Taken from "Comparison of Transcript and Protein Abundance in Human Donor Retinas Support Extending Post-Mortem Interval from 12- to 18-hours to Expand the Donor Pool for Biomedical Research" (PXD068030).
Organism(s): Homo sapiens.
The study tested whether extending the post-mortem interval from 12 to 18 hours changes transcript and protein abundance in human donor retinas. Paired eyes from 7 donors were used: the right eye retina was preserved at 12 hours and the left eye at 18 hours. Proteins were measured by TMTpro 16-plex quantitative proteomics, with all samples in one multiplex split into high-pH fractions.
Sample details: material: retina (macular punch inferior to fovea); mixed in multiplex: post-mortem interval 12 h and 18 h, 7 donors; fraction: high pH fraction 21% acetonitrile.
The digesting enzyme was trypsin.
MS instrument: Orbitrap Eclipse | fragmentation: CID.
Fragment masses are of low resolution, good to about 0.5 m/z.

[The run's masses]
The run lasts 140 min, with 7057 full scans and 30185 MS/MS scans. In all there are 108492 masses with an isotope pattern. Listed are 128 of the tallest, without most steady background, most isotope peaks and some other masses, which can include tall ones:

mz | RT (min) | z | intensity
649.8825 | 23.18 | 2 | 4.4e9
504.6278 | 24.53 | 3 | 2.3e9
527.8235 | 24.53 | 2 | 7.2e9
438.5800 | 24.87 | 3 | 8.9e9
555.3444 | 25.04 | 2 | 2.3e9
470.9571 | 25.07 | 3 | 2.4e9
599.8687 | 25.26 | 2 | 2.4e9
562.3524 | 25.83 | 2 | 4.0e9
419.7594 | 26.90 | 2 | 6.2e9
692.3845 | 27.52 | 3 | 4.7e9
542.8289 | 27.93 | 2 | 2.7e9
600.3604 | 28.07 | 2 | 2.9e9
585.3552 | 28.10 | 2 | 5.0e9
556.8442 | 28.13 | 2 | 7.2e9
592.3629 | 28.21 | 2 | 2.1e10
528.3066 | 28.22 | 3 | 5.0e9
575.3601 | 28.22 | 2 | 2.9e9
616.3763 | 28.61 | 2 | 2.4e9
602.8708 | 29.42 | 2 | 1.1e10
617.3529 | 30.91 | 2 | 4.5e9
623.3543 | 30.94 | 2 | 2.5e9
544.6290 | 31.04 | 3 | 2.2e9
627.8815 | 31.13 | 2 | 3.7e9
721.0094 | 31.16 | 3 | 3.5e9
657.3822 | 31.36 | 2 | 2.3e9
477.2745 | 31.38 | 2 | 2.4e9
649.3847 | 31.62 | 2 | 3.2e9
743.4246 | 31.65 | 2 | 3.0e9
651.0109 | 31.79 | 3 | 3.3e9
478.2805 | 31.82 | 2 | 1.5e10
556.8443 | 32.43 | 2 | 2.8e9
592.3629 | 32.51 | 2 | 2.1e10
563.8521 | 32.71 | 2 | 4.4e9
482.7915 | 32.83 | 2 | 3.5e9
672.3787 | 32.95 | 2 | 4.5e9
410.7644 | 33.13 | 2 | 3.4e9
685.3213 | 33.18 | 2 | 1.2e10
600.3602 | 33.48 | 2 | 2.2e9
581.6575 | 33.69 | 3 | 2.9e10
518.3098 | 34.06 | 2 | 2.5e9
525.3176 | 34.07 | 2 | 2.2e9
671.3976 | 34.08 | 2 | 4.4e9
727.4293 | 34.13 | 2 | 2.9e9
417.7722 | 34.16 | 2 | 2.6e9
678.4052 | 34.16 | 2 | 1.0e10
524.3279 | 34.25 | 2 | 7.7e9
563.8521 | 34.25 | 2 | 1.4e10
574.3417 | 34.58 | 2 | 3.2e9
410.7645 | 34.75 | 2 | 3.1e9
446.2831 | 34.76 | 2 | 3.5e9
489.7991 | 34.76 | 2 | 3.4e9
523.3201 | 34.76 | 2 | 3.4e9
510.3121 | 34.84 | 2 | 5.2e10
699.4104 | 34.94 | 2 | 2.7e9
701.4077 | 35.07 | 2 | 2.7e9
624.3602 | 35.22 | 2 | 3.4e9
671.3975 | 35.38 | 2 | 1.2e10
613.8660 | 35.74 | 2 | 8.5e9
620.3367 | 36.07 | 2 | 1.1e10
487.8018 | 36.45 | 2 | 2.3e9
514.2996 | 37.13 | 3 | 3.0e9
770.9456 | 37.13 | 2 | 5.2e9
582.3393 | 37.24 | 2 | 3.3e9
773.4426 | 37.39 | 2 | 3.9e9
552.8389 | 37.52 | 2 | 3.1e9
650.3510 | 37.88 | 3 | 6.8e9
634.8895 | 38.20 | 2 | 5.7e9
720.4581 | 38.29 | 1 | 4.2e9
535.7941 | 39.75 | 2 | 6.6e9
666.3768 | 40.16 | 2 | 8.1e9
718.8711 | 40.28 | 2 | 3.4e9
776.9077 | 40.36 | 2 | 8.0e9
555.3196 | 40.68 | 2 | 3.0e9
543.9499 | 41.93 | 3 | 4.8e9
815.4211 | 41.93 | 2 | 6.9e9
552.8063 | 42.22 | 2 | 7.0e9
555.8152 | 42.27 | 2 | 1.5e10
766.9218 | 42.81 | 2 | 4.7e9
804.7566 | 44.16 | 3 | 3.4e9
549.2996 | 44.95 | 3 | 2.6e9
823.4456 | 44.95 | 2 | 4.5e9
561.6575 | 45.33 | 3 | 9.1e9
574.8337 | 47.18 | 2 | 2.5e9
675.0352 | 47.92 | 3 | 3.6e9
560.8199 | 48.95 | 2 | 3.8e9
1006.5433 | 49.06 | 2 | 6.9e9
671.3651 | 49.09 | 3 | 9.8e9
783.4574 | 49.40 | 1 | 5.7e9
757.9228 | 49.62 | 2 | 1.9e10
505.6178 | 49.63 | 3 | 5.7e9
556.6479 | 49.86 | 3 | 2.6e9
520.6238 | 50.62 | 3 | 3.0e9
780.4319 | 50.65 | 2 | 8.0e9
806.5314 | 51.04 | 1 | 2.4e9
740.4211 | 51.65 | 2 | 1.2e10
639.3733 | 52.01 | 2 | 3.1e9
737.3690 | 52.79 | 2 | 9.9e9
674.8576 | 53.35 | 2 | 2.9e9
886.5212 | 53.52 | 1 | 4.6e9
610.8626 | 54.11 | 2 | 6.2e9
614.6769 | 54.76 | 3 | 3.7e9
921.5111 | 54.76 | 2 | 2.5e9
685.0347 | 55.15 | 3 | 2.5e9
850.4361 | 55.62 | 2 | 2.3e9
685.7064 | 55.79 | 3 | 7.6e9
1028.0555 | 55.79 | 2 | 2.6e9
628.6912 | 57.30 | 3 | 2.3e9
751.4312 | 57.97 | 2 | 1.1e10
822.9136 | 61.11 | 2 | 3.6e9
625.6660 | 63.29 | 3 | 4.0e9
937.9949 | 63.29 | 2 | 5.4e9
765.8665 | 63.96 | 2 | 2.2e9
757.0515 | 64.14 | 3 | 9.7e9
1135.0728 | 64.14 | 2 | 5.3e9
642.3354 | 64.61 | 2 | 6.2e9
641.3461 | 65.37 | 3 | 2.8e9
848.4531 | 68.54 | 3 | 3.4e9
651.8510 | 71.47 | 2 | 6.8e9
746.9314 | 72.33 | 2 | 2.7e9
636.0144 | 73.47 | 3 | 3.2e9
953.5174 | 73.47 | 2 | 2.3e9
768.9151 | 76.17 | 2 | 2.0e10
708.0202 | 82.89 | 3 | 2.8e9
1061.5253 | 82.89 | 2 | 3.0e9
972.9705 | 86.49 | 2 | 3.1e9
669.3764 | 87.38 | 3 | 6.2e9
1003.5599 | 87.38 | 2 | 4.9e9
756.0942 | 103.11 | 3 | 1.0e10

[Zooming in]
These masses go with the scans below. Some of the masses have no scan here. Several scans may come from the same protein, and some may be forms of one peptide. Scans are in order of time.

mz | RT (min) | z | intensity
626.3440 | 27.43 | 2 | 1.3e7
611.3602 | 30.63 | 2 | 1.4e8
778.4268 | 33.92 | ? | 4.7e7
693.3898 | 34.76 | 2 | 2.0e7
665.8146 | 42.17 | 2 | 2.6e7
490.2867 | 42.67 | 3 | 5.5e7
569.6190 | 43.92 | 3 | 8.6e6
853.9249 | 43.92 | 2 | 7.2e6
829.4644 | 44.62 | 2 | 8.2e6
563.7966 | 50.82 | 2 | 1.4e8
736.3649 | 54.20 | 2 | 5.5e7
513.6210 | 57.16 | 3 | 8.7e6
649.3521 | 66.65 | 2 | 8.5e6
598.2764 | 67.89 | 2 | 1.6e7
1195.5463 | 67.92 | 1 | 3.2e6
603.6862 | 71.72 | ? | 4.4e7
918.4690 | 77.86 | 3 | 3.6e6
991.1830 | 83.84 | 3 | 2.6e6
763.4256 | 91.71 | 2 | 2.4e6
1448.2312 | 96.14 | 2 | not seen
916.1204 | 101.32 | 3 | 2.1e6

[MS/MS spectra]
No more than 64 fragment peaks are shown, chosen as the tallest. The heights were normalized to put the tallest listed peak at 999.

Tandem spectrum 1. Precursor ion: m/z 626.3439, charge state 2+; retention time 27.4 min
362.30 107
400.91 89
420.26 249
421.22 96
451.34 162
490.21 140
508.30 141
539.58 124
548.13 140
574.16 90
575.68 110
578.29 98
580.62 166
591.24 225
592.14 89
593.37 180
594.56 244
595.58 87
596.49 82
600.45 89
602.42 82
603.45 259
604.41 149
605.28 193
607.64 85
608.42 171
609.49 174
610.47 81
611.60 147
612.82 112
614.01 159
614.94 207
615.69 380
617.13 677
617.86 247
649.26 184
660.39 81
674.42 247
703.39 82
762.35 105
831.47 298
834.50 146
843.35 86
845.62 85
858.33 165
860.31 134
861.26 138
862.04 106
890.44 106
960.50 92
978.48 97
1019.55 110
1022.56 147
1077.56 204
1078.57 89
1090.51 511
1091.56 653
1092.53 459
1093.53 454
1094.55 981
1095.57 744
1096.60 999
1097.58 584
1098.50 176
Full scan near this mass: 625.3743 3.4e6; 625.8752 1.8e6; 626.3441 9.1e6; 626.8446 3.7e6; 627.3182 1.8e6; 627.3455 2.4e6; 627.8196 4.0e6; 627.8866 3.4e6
Assignment: (tmtpro)-GQLAC(cam)GSVR
Chance of being right: 99%
Also possible: n/a
Source protein: Probable cysteine--tRNA ligase, mitochondrial (CARS2, Q9HA77)
Annotated peaks: 578.29 (y(5)+), 649.26 (y(6)+), 762.35 (y(7)+), 890.44 (y(8)+), 362.30 (b(1)+), 490.21 (b(2)+), 603.45 (b(3)+), 674.42 (b(4)+), 834.50 (b(5)+), 978.48 (b(7)+), 1077.56 (b(8)+), 960.50 (b(7)-H2O+), 617.13 (p-H2O++), 1078.57 (b(8)+ isotope)

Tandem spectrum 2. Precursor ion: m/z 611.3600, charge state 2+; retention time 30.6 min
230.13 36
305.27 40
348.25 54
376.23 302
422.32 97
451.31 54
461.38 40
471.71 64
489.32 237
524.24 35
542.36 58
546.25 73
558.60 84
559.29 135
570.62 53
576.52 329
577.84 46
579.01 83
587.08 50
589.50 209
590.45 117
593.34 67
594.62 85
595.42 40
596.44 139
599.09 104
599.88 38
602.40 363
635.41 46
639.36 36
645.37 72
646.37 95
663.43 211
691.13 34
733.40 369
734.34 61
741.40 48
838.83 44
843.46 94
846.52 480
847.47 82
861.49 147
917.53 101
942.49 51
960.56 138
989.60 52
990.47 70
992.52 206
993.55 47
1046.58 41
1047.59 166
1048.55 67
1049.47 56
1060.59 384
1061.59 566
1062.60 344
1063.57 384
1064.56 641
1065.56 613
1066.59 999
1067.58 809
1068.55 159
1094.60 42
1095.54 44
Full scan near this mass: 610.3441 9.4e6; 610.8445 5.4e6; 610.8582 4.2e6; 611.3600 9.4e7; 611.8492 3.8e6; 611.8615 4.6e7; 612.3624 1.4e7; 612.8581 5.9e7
Assignment: (tmtpro)-AISSPTVSR
Chance of being right: 99%
Also possible: n/a
Source protein: Tubulin polymerization-promoting protein (TPPP, O94811)
Annotated peaks: 559.29 (y(5)+), 646.37 (y(6)+), 733.40 (y(7)+), 846.52 (y(8)+), 376.23 (b(1)+), 489.32 (b(2)+), 576.52 (b(3)+), 663.43 (b(4)+), 861.49 (b(6)+), 960.56 (b(7)+), 1047.59 (b(8)+), 542.36 (y(5)-NH3+), 645.37 (b(4)-H2O+), 843.46 (b(6)-H2O+), 942.49 (b(7)-H2O+), 348.25 (a(1)+), 461.38 (a(2)+), 635.41 (a(4)+), 602.40 (p-H2O++), 734.34 (y(7)+ isotope), 847.47 (y(8)+ isotope), 1048.55 (b(8)+ isotope)

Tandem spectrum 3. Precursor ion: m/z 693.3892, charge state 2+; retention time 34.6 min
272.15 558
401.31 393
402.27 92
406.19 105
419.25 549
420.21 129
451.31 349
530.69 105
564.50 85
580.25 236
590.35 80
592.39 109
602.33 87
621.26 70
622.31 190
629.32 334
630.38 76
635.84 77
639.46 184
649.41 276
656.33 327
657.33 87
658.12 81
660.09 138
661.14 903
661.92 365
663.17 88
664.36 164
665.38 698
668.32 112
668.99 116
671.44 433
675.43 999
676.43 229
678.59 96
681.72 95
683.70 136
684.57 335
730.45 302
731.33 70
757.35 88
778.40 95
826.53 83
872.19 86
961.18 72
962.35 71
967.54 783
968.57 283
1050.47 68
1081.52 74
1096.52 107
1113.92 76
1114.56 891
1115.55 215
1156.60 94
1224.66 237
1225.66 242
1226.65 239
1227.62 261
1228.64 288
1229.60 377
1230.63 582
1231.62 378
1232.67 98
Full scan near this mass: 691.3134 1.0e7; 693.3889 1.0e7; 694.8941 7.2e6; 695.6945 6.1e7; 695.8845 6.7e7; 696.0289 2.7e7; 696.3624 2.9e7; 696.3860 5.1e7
Assignment: (tmtpro)-NPLTPASEPR
Chance of being right: 98%
Also possible: n/a
Source protein: Steryl-sulfatase (STS, P08842)
Annotated peaks: 272.15 (y(2)+), 401.31 (y(3)+), 656.33 (y(6)+), 757.35 (y(7)+), 967.54 (y(9)+), 419.25 (b(1)+), 629.32 (b(3)+), 730.45 (b(4)+), 1114.56 (b(8)+), 1096.52 (b(8)-H2O+), 684.57 (p-H2O++), 402.27 (y(3)+ isotope), 420.21 (b(1)+ isotope), 630.38 (b(3)+ isotope), 657.33 (y(6)+ isotope), 731.33 (b(4)+ isotope), 1115.55 (b(8)+ isotope)

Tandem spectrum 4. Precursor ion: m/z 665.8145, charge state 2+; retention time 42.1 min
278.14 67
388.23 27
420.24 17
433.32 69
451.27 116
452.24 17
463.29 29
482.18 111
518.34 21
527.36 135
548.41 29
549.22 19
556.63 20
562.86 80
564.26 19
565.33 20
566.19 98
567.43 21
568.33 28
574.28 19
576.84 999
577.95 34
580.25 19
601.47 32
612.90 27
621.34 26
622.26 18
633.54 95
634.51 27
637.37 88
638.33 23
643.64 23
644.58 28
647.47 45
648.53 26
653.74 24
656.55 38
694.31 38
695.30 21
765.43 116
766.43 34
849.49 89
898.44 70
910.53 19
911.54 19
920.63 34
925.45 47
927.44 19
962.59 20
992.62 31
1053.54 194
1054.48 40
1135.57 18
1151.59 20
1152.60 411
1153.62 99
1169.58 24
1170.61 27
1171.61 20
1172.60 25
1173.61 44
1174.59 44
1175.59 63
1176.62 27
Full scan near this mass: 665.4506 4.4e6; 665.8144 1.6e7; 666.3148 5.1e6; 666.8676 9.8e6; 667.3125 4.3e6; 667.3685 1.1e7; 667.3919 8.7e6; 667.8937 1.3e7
Assignment: (tmtpro)-QGFQC(cam)QVC(cam)
Chance of being right: 99%
Also possible: n/a
Source protein: Protein kinase C beta type (PRKCB, P05771) (or a close relative)
Annotated peaks: 278.14 (y(2)+), 566.19 (y(4)+), 694.31 (y(5)+), 898.44 (y(7)+), 433.32 (b(1)+), 637.37 (b(3)+), 765.43 (b(4)+), 925.45 (b(5)+), 1053.54 (b(6)+), 1152.60 (b(7)+), 388.23 (y(3)-H2O+), 1135.57 (b(7)-NH3+), 638.33 (b(3)+ isotope), 695.30 (y(5)+ isotope), 766.43 (b(4)+ isotope), 1054.48 (b(6)+ isotope), 1153.62 (b(7)+ isotope)

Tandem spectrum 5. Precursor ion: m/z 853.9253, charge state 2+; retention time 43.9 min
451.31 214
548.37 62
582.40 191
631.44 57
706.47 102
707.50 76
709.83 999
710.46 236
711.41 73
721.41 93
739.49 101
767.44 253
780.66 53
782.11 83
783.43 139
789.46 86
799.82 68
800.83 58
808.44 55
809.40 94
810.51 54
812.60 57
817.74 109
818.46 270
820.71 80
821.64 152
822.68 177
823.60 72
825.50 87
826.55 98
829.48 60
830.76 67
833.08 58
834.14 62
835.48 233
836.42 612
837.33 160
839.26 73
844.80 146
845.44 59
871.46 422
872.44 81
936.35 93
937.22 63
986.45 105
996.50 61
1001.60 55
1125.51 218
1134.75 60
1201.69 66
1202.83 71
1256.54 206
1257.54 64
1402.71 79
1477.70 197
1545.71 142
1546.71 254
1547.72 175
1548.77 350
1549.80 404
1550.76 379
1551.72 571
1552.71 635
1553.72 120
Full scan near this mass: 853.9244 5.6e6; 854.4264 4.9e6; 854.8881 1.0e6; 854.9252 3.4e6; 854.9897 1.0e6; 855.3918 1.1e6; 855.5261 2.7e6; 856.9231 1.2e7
Assignment: (ac)-MDK(tmtpro)DC(cam)EMK(tmtpro)
Chance of being right: 99%
Also possible: n/a
Source protein: Methylated-DNA--protein-cysteine methyltransferase (MGMT, P16455)
Annotated peaks: 451.31 (y(1)+), 582.40 (y(2)+), 711.41 (y(3)+), 871.46 (y(4)+), 986.45 (y(5)+), 709.83 (y(6)++), 767.44 (y(7)++), 721.41 (b(3)+), 836.42 (b(4)+), 996.50 (b(5)+), 1125.51 (b(6)+), 1256.54 (b(7)+), 818.46 (b(4)-H2O+), 808.44 (a(4)+), 844.80 (p-H2O++), 837.33 (b(4)+ isotope), 872.44 (y(4)+ isotope), 1257.54 (b(7)+ isotope)

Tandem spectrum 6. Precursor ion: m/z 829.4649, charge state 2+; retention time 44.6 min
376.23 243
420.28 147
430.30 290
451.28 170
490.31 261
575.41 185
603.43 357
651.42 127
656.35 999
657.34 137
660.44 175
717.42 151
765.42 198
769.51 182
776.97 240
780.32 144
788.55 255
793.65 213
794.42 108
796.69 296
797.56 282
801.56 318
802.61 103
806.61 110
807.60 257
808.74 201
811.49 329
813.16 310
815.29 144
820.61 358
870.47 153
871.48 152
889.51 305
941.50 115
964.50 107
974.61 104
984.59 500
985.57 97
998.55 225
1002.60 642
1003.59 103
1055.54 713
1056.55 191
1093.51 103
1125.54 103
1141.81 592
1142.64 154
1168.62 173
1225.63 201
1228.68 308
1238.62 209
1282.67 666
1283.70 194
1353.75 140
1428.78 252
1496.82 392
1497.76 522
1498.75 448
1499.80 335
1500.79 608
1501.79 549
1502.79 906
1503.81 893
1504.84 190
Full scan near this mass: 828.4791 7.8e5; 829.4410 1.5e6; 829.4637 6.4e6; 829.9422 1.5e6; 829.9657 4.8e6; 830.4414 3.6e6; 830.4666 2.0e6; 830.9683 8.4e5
Assignment: (tmtpro)-AGGIGGATIPESAPR
Chance of being right: 99%
Also possible: n/a
Source protein: Proline-rich protein 36 (PRR36, Q9H6K5)
Annotated peaks: 430.30 (y(4)+), 656.35 (y(6)+), 769.51 (y(7)+), 870.47 (y(8)+), 941.50 (y(9)+), 998.55 (y(10)+), 1055.54 (y(11)+), 1168.62 (y(12)+), 1225.63 (y(13)+), 1282.67 (y(14)+), 376.23 (b(1)+), 490.31 (b(3)+), 603.43 (b(4)+), 660.44 (b(5)+), 717.42 (b(6)+), 788.55 (b(7)+), 889.51 (b(8)+), 1002.60 (b(9)+), 1228.68 (b(11)+), 984.59 (b(9)-H2O+), 575.41 (a(4)+), 974.61 (a(9)+), 820.61 (p-H2O++), 657.34 (y(6)+ isotope), 985.57 (b(9)-H2O+ isotope), 1003.59 (b(9)+ isotope), 1056.55 (y(11)+ isotope), 1283.70 (y(14)+ isotope)

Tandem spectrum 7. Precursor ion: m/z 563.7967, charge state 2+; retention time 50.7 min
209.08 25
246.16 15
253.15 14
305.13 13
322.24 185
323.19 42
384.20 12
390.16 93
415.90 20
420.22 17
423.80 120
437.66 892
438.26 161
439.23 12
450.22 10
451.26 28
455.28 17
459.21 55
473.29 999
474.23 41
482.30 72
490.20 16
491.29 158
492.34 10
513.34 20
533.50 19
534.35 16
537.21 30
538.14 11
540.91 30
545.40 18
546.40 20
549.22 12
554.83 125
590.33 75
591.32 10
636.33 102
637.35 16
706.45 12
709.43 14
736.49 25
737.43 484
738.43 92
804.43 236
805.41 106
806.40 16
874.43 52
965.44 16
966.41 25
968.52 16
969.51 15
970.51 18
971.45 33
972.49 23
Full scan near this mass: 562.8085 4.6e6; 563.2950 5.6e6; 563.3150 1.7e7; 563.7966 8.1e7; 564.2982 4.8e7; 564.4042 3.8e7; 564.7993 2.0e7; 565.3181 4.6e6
Assignment: (tmtpro)-ADVFHAY
Chance of being right: 98%
Also possible: n/a
Source protein: Cullin-associated NEDD8-dissociated protein 1 (CAND1, Q86VP6)
Annotated peaks: 390.16 (y(3)+), 537.21 (y(4)+), 636.33 (y(5)+), 491.29 (b(2)+), 590.33 (b(3)+), 737.43 (b(4)+), 874.43 (b(5)+), 437.66 (b(5)++), 473.29 (b(2)-H2O+ or b(6)++), 554.83 (p-H2O++), 492.34 (b(2)+ isotope), 538.14 (y(4)+ isotope), 591.32 (b(3)+ isotope), 637.35 (y(5)+ isotope), 738.43 (b(4)+ isotope)

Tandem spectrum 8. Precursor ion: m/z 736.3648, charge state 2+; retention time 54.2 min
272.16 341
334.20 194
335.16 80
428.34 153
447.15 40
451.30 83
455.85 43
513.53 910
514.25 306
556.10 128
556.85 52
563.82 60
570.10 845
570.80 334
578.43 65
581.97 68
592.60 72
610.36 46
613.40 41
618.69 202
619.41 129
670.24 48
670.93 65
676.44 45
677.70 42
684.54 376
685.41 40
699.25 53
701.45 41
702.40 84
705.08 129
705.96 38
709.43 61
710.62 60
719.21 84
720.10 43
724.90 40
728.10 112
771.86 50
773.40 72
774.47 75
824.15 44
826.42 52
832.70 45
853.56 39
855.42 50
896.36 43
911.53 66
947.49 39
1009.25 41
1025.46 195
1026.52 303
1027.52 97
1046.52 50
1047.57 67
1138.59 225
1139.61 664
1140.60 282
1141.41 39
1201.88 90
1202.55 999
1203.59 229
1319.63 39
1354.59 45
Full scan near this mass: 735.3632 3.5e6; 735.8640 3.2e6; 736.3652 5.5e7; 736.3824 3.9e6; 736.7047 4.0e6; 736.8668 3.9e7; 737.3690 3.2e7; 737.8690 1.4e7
Assignment: (tmtpro)-YAAYHDLPMS
Chance of being right: 95%
Also possible: n/a
Source protein: Deoxyribose-phosphate aldolase (DERA, Q9Y315)
Annotated peaks: 334.20 (y(3)+), 447.15 (y(4)+), 699.25 (y(6)+), 610.36 (b(3)+), 773.40 (b(4)+), 1025.46 (b(6)+), 513.53 (b(6)++), 1138.59 (b(7)+), 570.10 (b(7)++), 618.69 (b(8)++)

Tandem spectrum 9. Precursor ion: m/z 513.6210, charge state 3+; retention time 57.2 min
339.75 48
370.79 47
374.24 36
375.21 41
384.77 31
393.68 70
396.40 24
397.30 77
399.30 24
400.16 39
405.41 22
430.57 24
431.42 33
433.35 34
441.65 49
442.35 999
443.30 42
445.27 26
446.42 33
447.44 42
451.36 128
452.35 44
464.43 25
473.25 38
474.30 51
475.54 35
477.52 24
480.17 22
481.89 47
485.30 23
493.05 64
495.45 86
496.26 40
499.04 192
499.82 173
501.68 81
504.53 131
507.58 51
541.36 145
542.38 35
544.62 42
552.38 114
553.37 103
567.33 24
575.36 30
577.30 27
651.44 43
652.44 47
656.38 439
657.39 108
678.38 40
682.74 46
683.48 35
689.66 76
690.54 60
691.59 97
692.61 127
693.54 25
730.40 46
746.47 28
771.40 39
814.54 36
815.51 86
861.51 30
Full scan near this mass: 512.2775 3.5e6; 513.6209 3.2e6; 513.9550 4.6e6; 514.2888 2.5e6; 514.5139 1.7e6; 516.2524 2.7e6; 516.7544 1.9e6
Assignment: no reliable match

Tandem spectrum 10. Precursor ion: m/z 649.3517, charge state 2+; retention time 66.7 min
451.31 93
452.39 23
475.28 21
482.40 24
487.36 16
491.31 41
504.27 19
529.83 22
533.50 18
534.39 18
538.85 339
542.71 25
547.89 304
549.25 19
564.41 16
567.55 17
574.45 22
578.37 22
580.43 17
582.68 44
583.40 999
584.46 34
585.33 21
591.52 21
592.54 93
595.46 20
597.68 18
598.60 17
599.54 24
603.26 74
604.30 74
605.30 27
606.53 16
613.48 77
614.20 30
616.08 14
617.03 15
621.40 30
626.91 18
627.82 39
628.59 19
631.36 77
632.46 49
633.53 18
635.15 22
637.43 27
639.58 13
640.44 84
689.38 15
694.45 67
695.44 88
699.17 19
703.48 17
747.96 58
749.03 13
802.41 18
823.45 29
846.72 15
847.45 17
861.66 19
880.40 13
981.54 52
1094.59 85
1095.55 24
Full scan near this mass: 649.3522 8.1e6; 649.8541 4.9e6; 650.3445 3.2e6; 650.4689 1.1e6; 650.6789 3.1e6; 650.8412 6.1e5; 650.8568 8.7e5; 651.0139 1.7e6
Assignment: (tmtpro)-EFIEGTLAN
Chance of being right: 85%
Also possible: n/a
Source protein: Recoverin (RCVRN, P35243)
Annotated peaks: 475.28 (y(5)+), 694.45 (b(3)+), 823.45 (b(4)+), 981.54 (b(6)+), 1094.59 (b(7)+), 640.44 (p-H2O++), 1095.55 (b(7)+ isotope)

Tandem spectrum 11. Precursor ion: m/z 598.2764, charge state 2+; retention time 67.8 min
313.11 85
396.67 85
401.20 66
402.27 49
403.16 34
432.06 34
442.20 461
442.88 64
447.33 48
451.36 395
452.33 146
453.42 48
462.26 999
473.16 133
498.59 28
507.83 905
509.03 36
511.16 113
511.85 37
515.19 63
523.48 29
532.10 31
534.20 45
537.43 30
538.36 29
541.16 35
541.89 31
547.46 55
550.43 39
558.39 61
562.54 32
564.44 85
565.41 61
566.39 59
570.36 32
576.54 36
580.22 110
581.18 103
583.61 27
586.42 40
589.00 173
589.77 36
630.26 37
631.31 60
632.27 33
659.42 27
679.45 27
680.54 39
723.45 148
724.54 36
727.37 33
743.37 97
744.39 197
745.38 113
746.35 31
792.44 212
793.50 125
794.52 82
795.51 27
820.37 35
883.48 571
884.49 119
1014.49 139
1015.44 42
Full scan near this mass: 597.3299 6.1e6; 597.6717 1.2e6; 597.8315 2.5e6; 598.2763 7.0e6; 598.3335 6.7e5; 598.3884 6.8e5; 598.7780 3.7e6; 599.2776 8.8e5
Assignment: (tmtpro)-AAFEC(cam)MY
Chance of being right: 95%
Also possible: n/a
Source protein: Cullin-associated NEDD8-dissociated protein 1 (CAND1, Q86VP6) (or a close relative)
Annotated peaks: 313.11 (y(2)+), 473.16 (y(3)+), 820.37 (y(6)+), 447.33 (b(2)+), 723.45 (b(4)+), 883.48 (b(5)+), 1014.49 (b(6)+), 724.54 (b(4)+ isotope), 884.49 (b(5)+ isotope), 1015.44 (b(6)+ isotope)

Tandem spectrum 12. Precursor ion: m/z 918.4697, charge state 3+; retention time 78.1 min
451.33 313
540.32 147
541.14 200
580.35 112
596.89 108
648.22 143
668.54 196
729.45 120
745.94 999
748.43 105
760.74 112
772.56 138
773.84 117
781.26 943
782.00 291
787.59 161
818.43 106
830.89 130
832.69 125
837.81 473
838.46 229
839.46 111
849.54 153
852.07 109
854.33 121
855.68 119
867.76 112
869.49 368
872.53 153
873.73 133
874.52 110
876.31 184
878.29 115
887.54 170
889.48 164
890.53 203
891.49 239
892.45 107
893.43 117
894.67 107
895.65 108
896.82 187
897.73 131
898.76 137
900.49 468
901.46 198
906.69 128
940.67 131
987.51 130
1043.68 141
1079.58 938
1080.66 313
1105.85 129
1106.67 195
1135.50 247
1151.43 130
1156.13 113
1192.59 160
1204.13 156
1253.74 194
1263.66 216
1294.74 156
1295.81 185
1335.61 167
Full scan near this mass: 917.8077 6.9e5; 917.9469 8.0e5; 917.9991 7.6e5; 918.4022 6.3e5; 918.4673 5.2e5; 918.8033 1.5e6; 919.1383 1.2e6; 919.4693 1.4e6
Assignment: (tmtpro)-GPLTSGSDEENVALPLGDNVLTHN
Chance of being right: 90%
Also possible: n/a
Source protein: Cytoplasmic dynein 1 light intermediate chain 2 (DYNC1LI2, O43237)
Annotated peaks: 869.49 (y(8)+), 1079.58 (y(10)+), 1192.59 (y(11)+), 1263.66 (y(12)+), 745.94 (b(12)++), 781.26 (b(13)++), 837.81 (b(14)++), 772.56 (b(13)-H2O++), 1080.66 (y(10)+ isotope)

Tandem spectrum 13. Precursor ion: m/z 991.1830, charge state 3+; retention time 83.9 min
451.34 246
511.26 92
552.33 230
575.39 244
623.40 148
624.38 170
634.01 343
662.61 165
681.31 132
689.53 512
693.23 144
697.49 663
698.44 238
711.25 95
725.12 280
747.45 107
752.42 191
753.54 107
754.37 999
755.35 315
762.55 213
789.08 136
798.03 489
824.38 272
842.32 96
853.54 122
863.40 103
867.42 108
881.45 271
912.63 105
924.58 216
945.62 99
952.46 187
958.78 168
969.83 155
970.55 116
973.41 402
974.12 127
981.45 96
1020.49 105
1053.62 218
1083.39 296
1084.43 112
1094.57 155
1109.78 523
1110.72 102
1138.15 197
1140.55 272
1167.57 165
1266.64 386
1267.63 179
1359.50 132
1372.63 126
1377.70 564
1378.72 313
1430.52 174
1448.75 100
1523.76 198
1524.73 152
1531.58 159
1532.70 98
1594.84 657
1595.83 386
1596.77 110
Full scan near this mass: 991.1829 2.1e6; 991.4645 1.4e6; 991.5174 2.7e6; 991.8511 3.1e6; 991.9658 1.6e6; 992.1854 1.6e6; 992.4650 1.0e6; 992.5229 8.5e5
Assignment: (tmtpro)-SIELDGTFVGAEAPGELGGLGPGPAEAR
Chance of being right: 99%
Also possible: n/a
Source protein: Sodium/calcium exchanger 2 (SLC8A2, Q9UPR5)
Annotated peaks: 697.49 (y(7)+), 754.37 (y(8)+), 867.42 (y(9)+), 924.58 (y(10)+), 981.45 (y(11)+), 1094.57 (y(12)+), 1377.70 (y(15)+), 689.53 (y(15)++), 1448.75 (y(16)+), 725.12 (y(16)++), 853.54 (y(19)++), 747.45 (b(4)+), 1020.49 (b(7)+), 1167.57 (b(8)+), 1266.64 (b(9)+), 634.01 (b(9)++), 1523.76 (b(12)+), 1594.84 (b(13)+), 798.03 (b(13)++), 1109.78 (b(20)++), 1138.15 (b(21)++), 698.44 (y(7)+ isotope), 755.35 (y(8)+ isotope), 1267.63 (b(9)+ isotope), 1378.72 (y(15)+ isotope), 1524.73 (b(12)+ isotope), 1595.83 (b(13)+ isotope)

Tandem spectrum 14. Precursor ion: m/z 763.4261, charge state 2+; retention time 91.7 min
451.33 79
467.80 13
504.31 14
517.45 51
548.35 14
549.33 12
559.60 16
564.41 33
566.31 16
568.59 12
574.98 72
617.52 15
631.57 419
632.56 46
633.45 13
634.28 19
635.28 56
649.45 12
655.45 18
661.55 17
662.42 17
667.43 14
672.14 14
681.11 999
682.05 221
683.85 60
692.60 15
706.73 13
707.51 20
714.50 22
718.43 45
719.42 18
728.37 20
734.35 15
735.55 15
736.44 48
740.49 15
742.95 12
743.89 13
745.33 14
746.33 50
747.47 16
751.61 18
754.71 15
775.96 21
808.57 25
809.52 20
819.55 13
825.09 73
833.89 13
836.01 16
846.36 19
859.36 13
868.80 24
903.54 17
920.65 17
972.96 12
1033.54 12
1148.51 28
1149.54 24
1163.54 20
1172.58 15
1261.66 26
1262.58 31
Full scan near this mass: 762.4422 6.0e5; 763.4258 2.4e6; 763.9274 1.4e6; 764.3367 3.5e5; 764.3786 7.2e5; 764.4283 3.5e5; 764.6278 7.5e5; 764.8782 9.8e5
Assignment: (tmtpro)-NVTVTDVDIVF
Chance of being right: 80%
Also possible: n/a
Source protein: Tubulin polymerization-promoting protein (TPPP, O94811), if the peptide is right
Annotated peaks: 707.51 (y(6)+), 808.57 (y(7)+), 718.43 (b(4)+), 1148.51 (b(8)+), 1261.66 (b(9)+), 719.42 (b(4)+ isotope), 1149.54 (b(8)+ isotope)

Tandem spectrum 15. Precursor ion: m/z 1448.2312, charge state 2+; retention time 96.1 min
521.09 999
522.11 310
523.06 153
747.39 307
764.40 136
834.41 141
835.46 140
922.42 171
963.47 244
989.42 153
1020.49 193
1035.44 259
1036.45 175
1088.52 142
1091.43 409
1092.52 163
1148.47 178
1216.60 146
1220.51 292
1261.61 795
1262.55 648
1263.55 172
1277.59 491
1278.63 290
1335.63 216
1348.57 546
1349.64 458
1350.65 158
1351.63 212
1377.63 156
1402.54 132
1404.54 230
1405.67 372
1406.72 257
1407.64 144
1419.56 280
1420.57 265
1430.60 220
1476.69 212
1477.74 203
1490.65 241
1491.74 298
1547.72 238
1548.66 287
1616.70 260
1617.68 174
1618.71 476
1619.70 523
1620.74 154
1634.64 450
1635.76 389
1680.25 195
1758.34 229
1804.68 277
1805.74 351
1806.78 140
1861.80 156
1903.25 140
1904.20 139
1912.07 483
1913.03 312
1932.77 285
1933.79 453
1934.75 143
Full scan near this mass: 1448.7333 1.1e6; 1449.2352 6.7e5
Assignment: (tmtpro)-LSLESEGAGEGAAASPELSALEEAFR
Chance of being right: 99%
Also possible: n/a
Source protein: Tubulin polymerization-promoting protein (TPPP, O94811)
Annotated peaks: 764.40 (y(6)+), 922.42 (y(8)+), 1035.44 (y(9)+), 1261.61 (y(11)+), 1348.57 (y(12)+), 1419.56 (y(13)+), 1490.65 (y(14)+), 1618.71 (y(16)+), 1804.68 (y(18)+), 1932.77 (y(20)+), 747.39 (b(4)+), 834.41 (b(5)+), 963.47 (b(6)+), 1020.49 (b(7)+), 1091.43 (b(8)+), 1148.47 (b(9)+), 1277.59 (b(10)+), 1405.67 (b(12)+), 1476.69 (b(13)+), 1547.72 (b(14)+), 1634.64 (b(15)+), 1402.54 (y(13)-NH3+), 1616.70 (b(15)-H2O+), 1377.63 (a(12)+), 1036.45 (y(9)+ isotope), 1092.52 (b(8)+ isotope), 1262.55 (y(11)+ isotope), 1278.63 (b(10)+ isotope), 1349.64 (y(12)+ isotope), 1406.72 (b(12)+ isotope), 1420.57 (y(13)+ isotope), 1477.74 (b(13)+ isotope), 1617.68 (b(15)-H2O+ isotope), 1619.70 (y(16)+ isotope), 1635.76 (b(15)+ isotope), 1805.74 (y(18)+ isotope)

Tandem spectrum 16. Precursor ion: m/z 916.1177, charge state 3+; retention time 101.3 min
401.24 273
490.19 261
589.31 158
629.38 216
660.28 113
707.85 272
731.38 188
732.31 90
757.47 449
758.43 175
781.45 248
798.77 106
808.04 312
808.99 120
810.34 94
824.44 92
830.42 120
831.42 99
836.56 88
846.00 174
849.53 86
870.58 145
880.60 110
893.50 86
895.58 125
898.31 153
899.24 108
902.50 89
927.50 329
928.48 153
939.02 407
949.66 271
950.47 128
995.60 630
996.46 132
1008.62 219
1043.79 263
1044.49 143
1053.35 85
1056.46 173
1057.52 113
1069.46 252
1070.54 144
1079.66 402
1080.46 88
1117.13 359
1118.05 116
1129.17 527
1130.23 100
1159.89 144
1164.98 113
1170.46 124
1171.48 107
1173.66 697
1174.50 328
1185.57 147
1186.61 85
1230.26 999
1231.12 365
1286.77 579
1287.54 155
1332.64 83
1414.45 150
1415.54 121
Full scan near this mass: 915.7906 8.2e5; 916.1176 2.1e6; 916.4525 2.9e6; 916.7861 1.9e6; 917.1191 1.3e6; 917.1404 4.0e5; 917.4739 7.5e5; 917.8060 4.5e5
Assignment: (tmtpro)-YNGGNC(cam)VTDEFEEGIQDIILR
Chance of being right: 99%
Also possible: n/a
Source protein: BAG family molecular chaperone regulator 5 (BAG5, Q9UL15)
Annotated peaks: 401.24 (y(3)+), 629.38 (y(5)+), 757.47 (y(6)+), 870.58 (y(7)+), 927.50 (y(8)+), 1056.46 (y(9)+), 1185.57 (y(10)+), 1332.64 (y(11)+), 731.38 (y(12)++), 810.34 (b(5)+), 1069.46 (b(7)+), 1170.46 (b(8)+), 707.85 (b(10)++), 781.45 (b(11)++), 846.00 (b(12)++), 939.02 (b(14)++), 995.60 (b(15)++), 1117.13 (b(17)++), 1173.66 (b(18)++), 1230.26 (b(19)++), 1286.77 (b(20)++), 758.43 (y(6)+ isotope), 928.48 (y(8)+ isotope), 1057.52 (y(9)+ isotope), 1070.54 (b(7)+ isotope), 1171.48 (b(8)+ isotope), 1186.61 (y(10)+ isotope)

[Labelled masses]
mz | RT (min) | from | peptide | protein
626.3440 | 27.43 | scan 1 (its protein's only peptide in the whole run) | (tmtpro)-GQLAC(cam)GSVR | CARS2 (rests on one peptide)
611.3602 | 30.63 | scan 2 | (tmtpro)-AISSPTVSR | TPPP
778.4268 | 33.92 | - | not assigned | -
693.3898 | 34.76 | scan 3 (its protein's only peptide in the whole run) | (tmtpro)-NPLTPASEPR | STS (rests on one peptide)
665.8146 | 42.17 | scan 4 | (tmtpro)-QGFQC(cam)QVC(cam) | PRKCB (or a close relative)
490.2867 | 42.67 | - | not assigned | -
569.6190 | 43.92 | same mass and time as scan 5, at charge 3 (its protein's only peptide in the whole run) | (ac)-MDK(tmtpro)DC(cam)EMK(tmtpro) | MGMT (rests on one peptide)
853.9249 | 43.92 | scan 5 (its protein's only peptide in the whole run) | (ac)-MDK(tmtpro)DC(cam)EMK(tmtpro) | MGMT (rests on one peptide)
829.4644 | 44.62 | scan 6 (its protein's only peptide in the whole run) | (tmtpro)-AGGIGGATIPESAPR | PRR36 (rests on one peptide)
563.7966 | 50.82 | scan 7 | (tmtpro)-ADVFHAY | CAND1
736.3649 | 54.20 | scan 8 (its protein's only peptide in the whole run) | (tmtpro)-YAAYHDLPMS | DERA (rests on one peptide)
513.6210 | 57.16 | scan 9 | not assigned | -
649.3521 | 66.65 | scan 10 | (tmtpro)-EFIEGTLAN | RCVRN
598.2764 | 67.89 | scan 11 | (tmtpro)-AAFEC(cam)MY | CAND1 (or a close relative)
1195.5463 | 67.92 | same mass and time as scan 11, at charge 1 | (tmtpro)-AAFEC(cam)MY | CAND1 (or a close relative)
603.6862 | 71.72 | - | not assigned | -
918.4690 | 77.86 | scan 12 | (tmtpro)-GPLTSGSDEENVALPLGDNVLTHN | DYNC1LI2
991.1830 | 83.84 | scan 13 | (tmtpro)-SIELDGTFVGAEAPGELGGLGPGPAEAR | SLC8A2
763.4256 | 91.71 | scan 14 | (tmtpro)-NVTVTDVDIVF (uncertain) | TPPP, if the peptide is right
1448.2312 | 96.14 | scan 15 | (tmtpro)-LSLESEGAGEGAAASPELSALEEAFR | TPPP
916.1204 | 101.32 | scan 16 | (tmtpro)-YNGGNC(cam)VTDEFEEGIQDIILR | BAG5

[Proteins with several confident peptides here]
- Scans 2 and 15: 2 peptides of Tubulin polymerization-promoting protein (TPPP, O94811). These scans cover residues 31-56 and 157-165 of its 219 residues. Scan 14 may belong here too.
- Scans 7 and 11: 2 peptides of Cullin-associated NEDD8-dissociated protein 1 (CAND1, Q86VP6). These scans cover residues 392-398 and 1084-1090 of its 1230 residues. 1 of the peptides could also come from a close relative.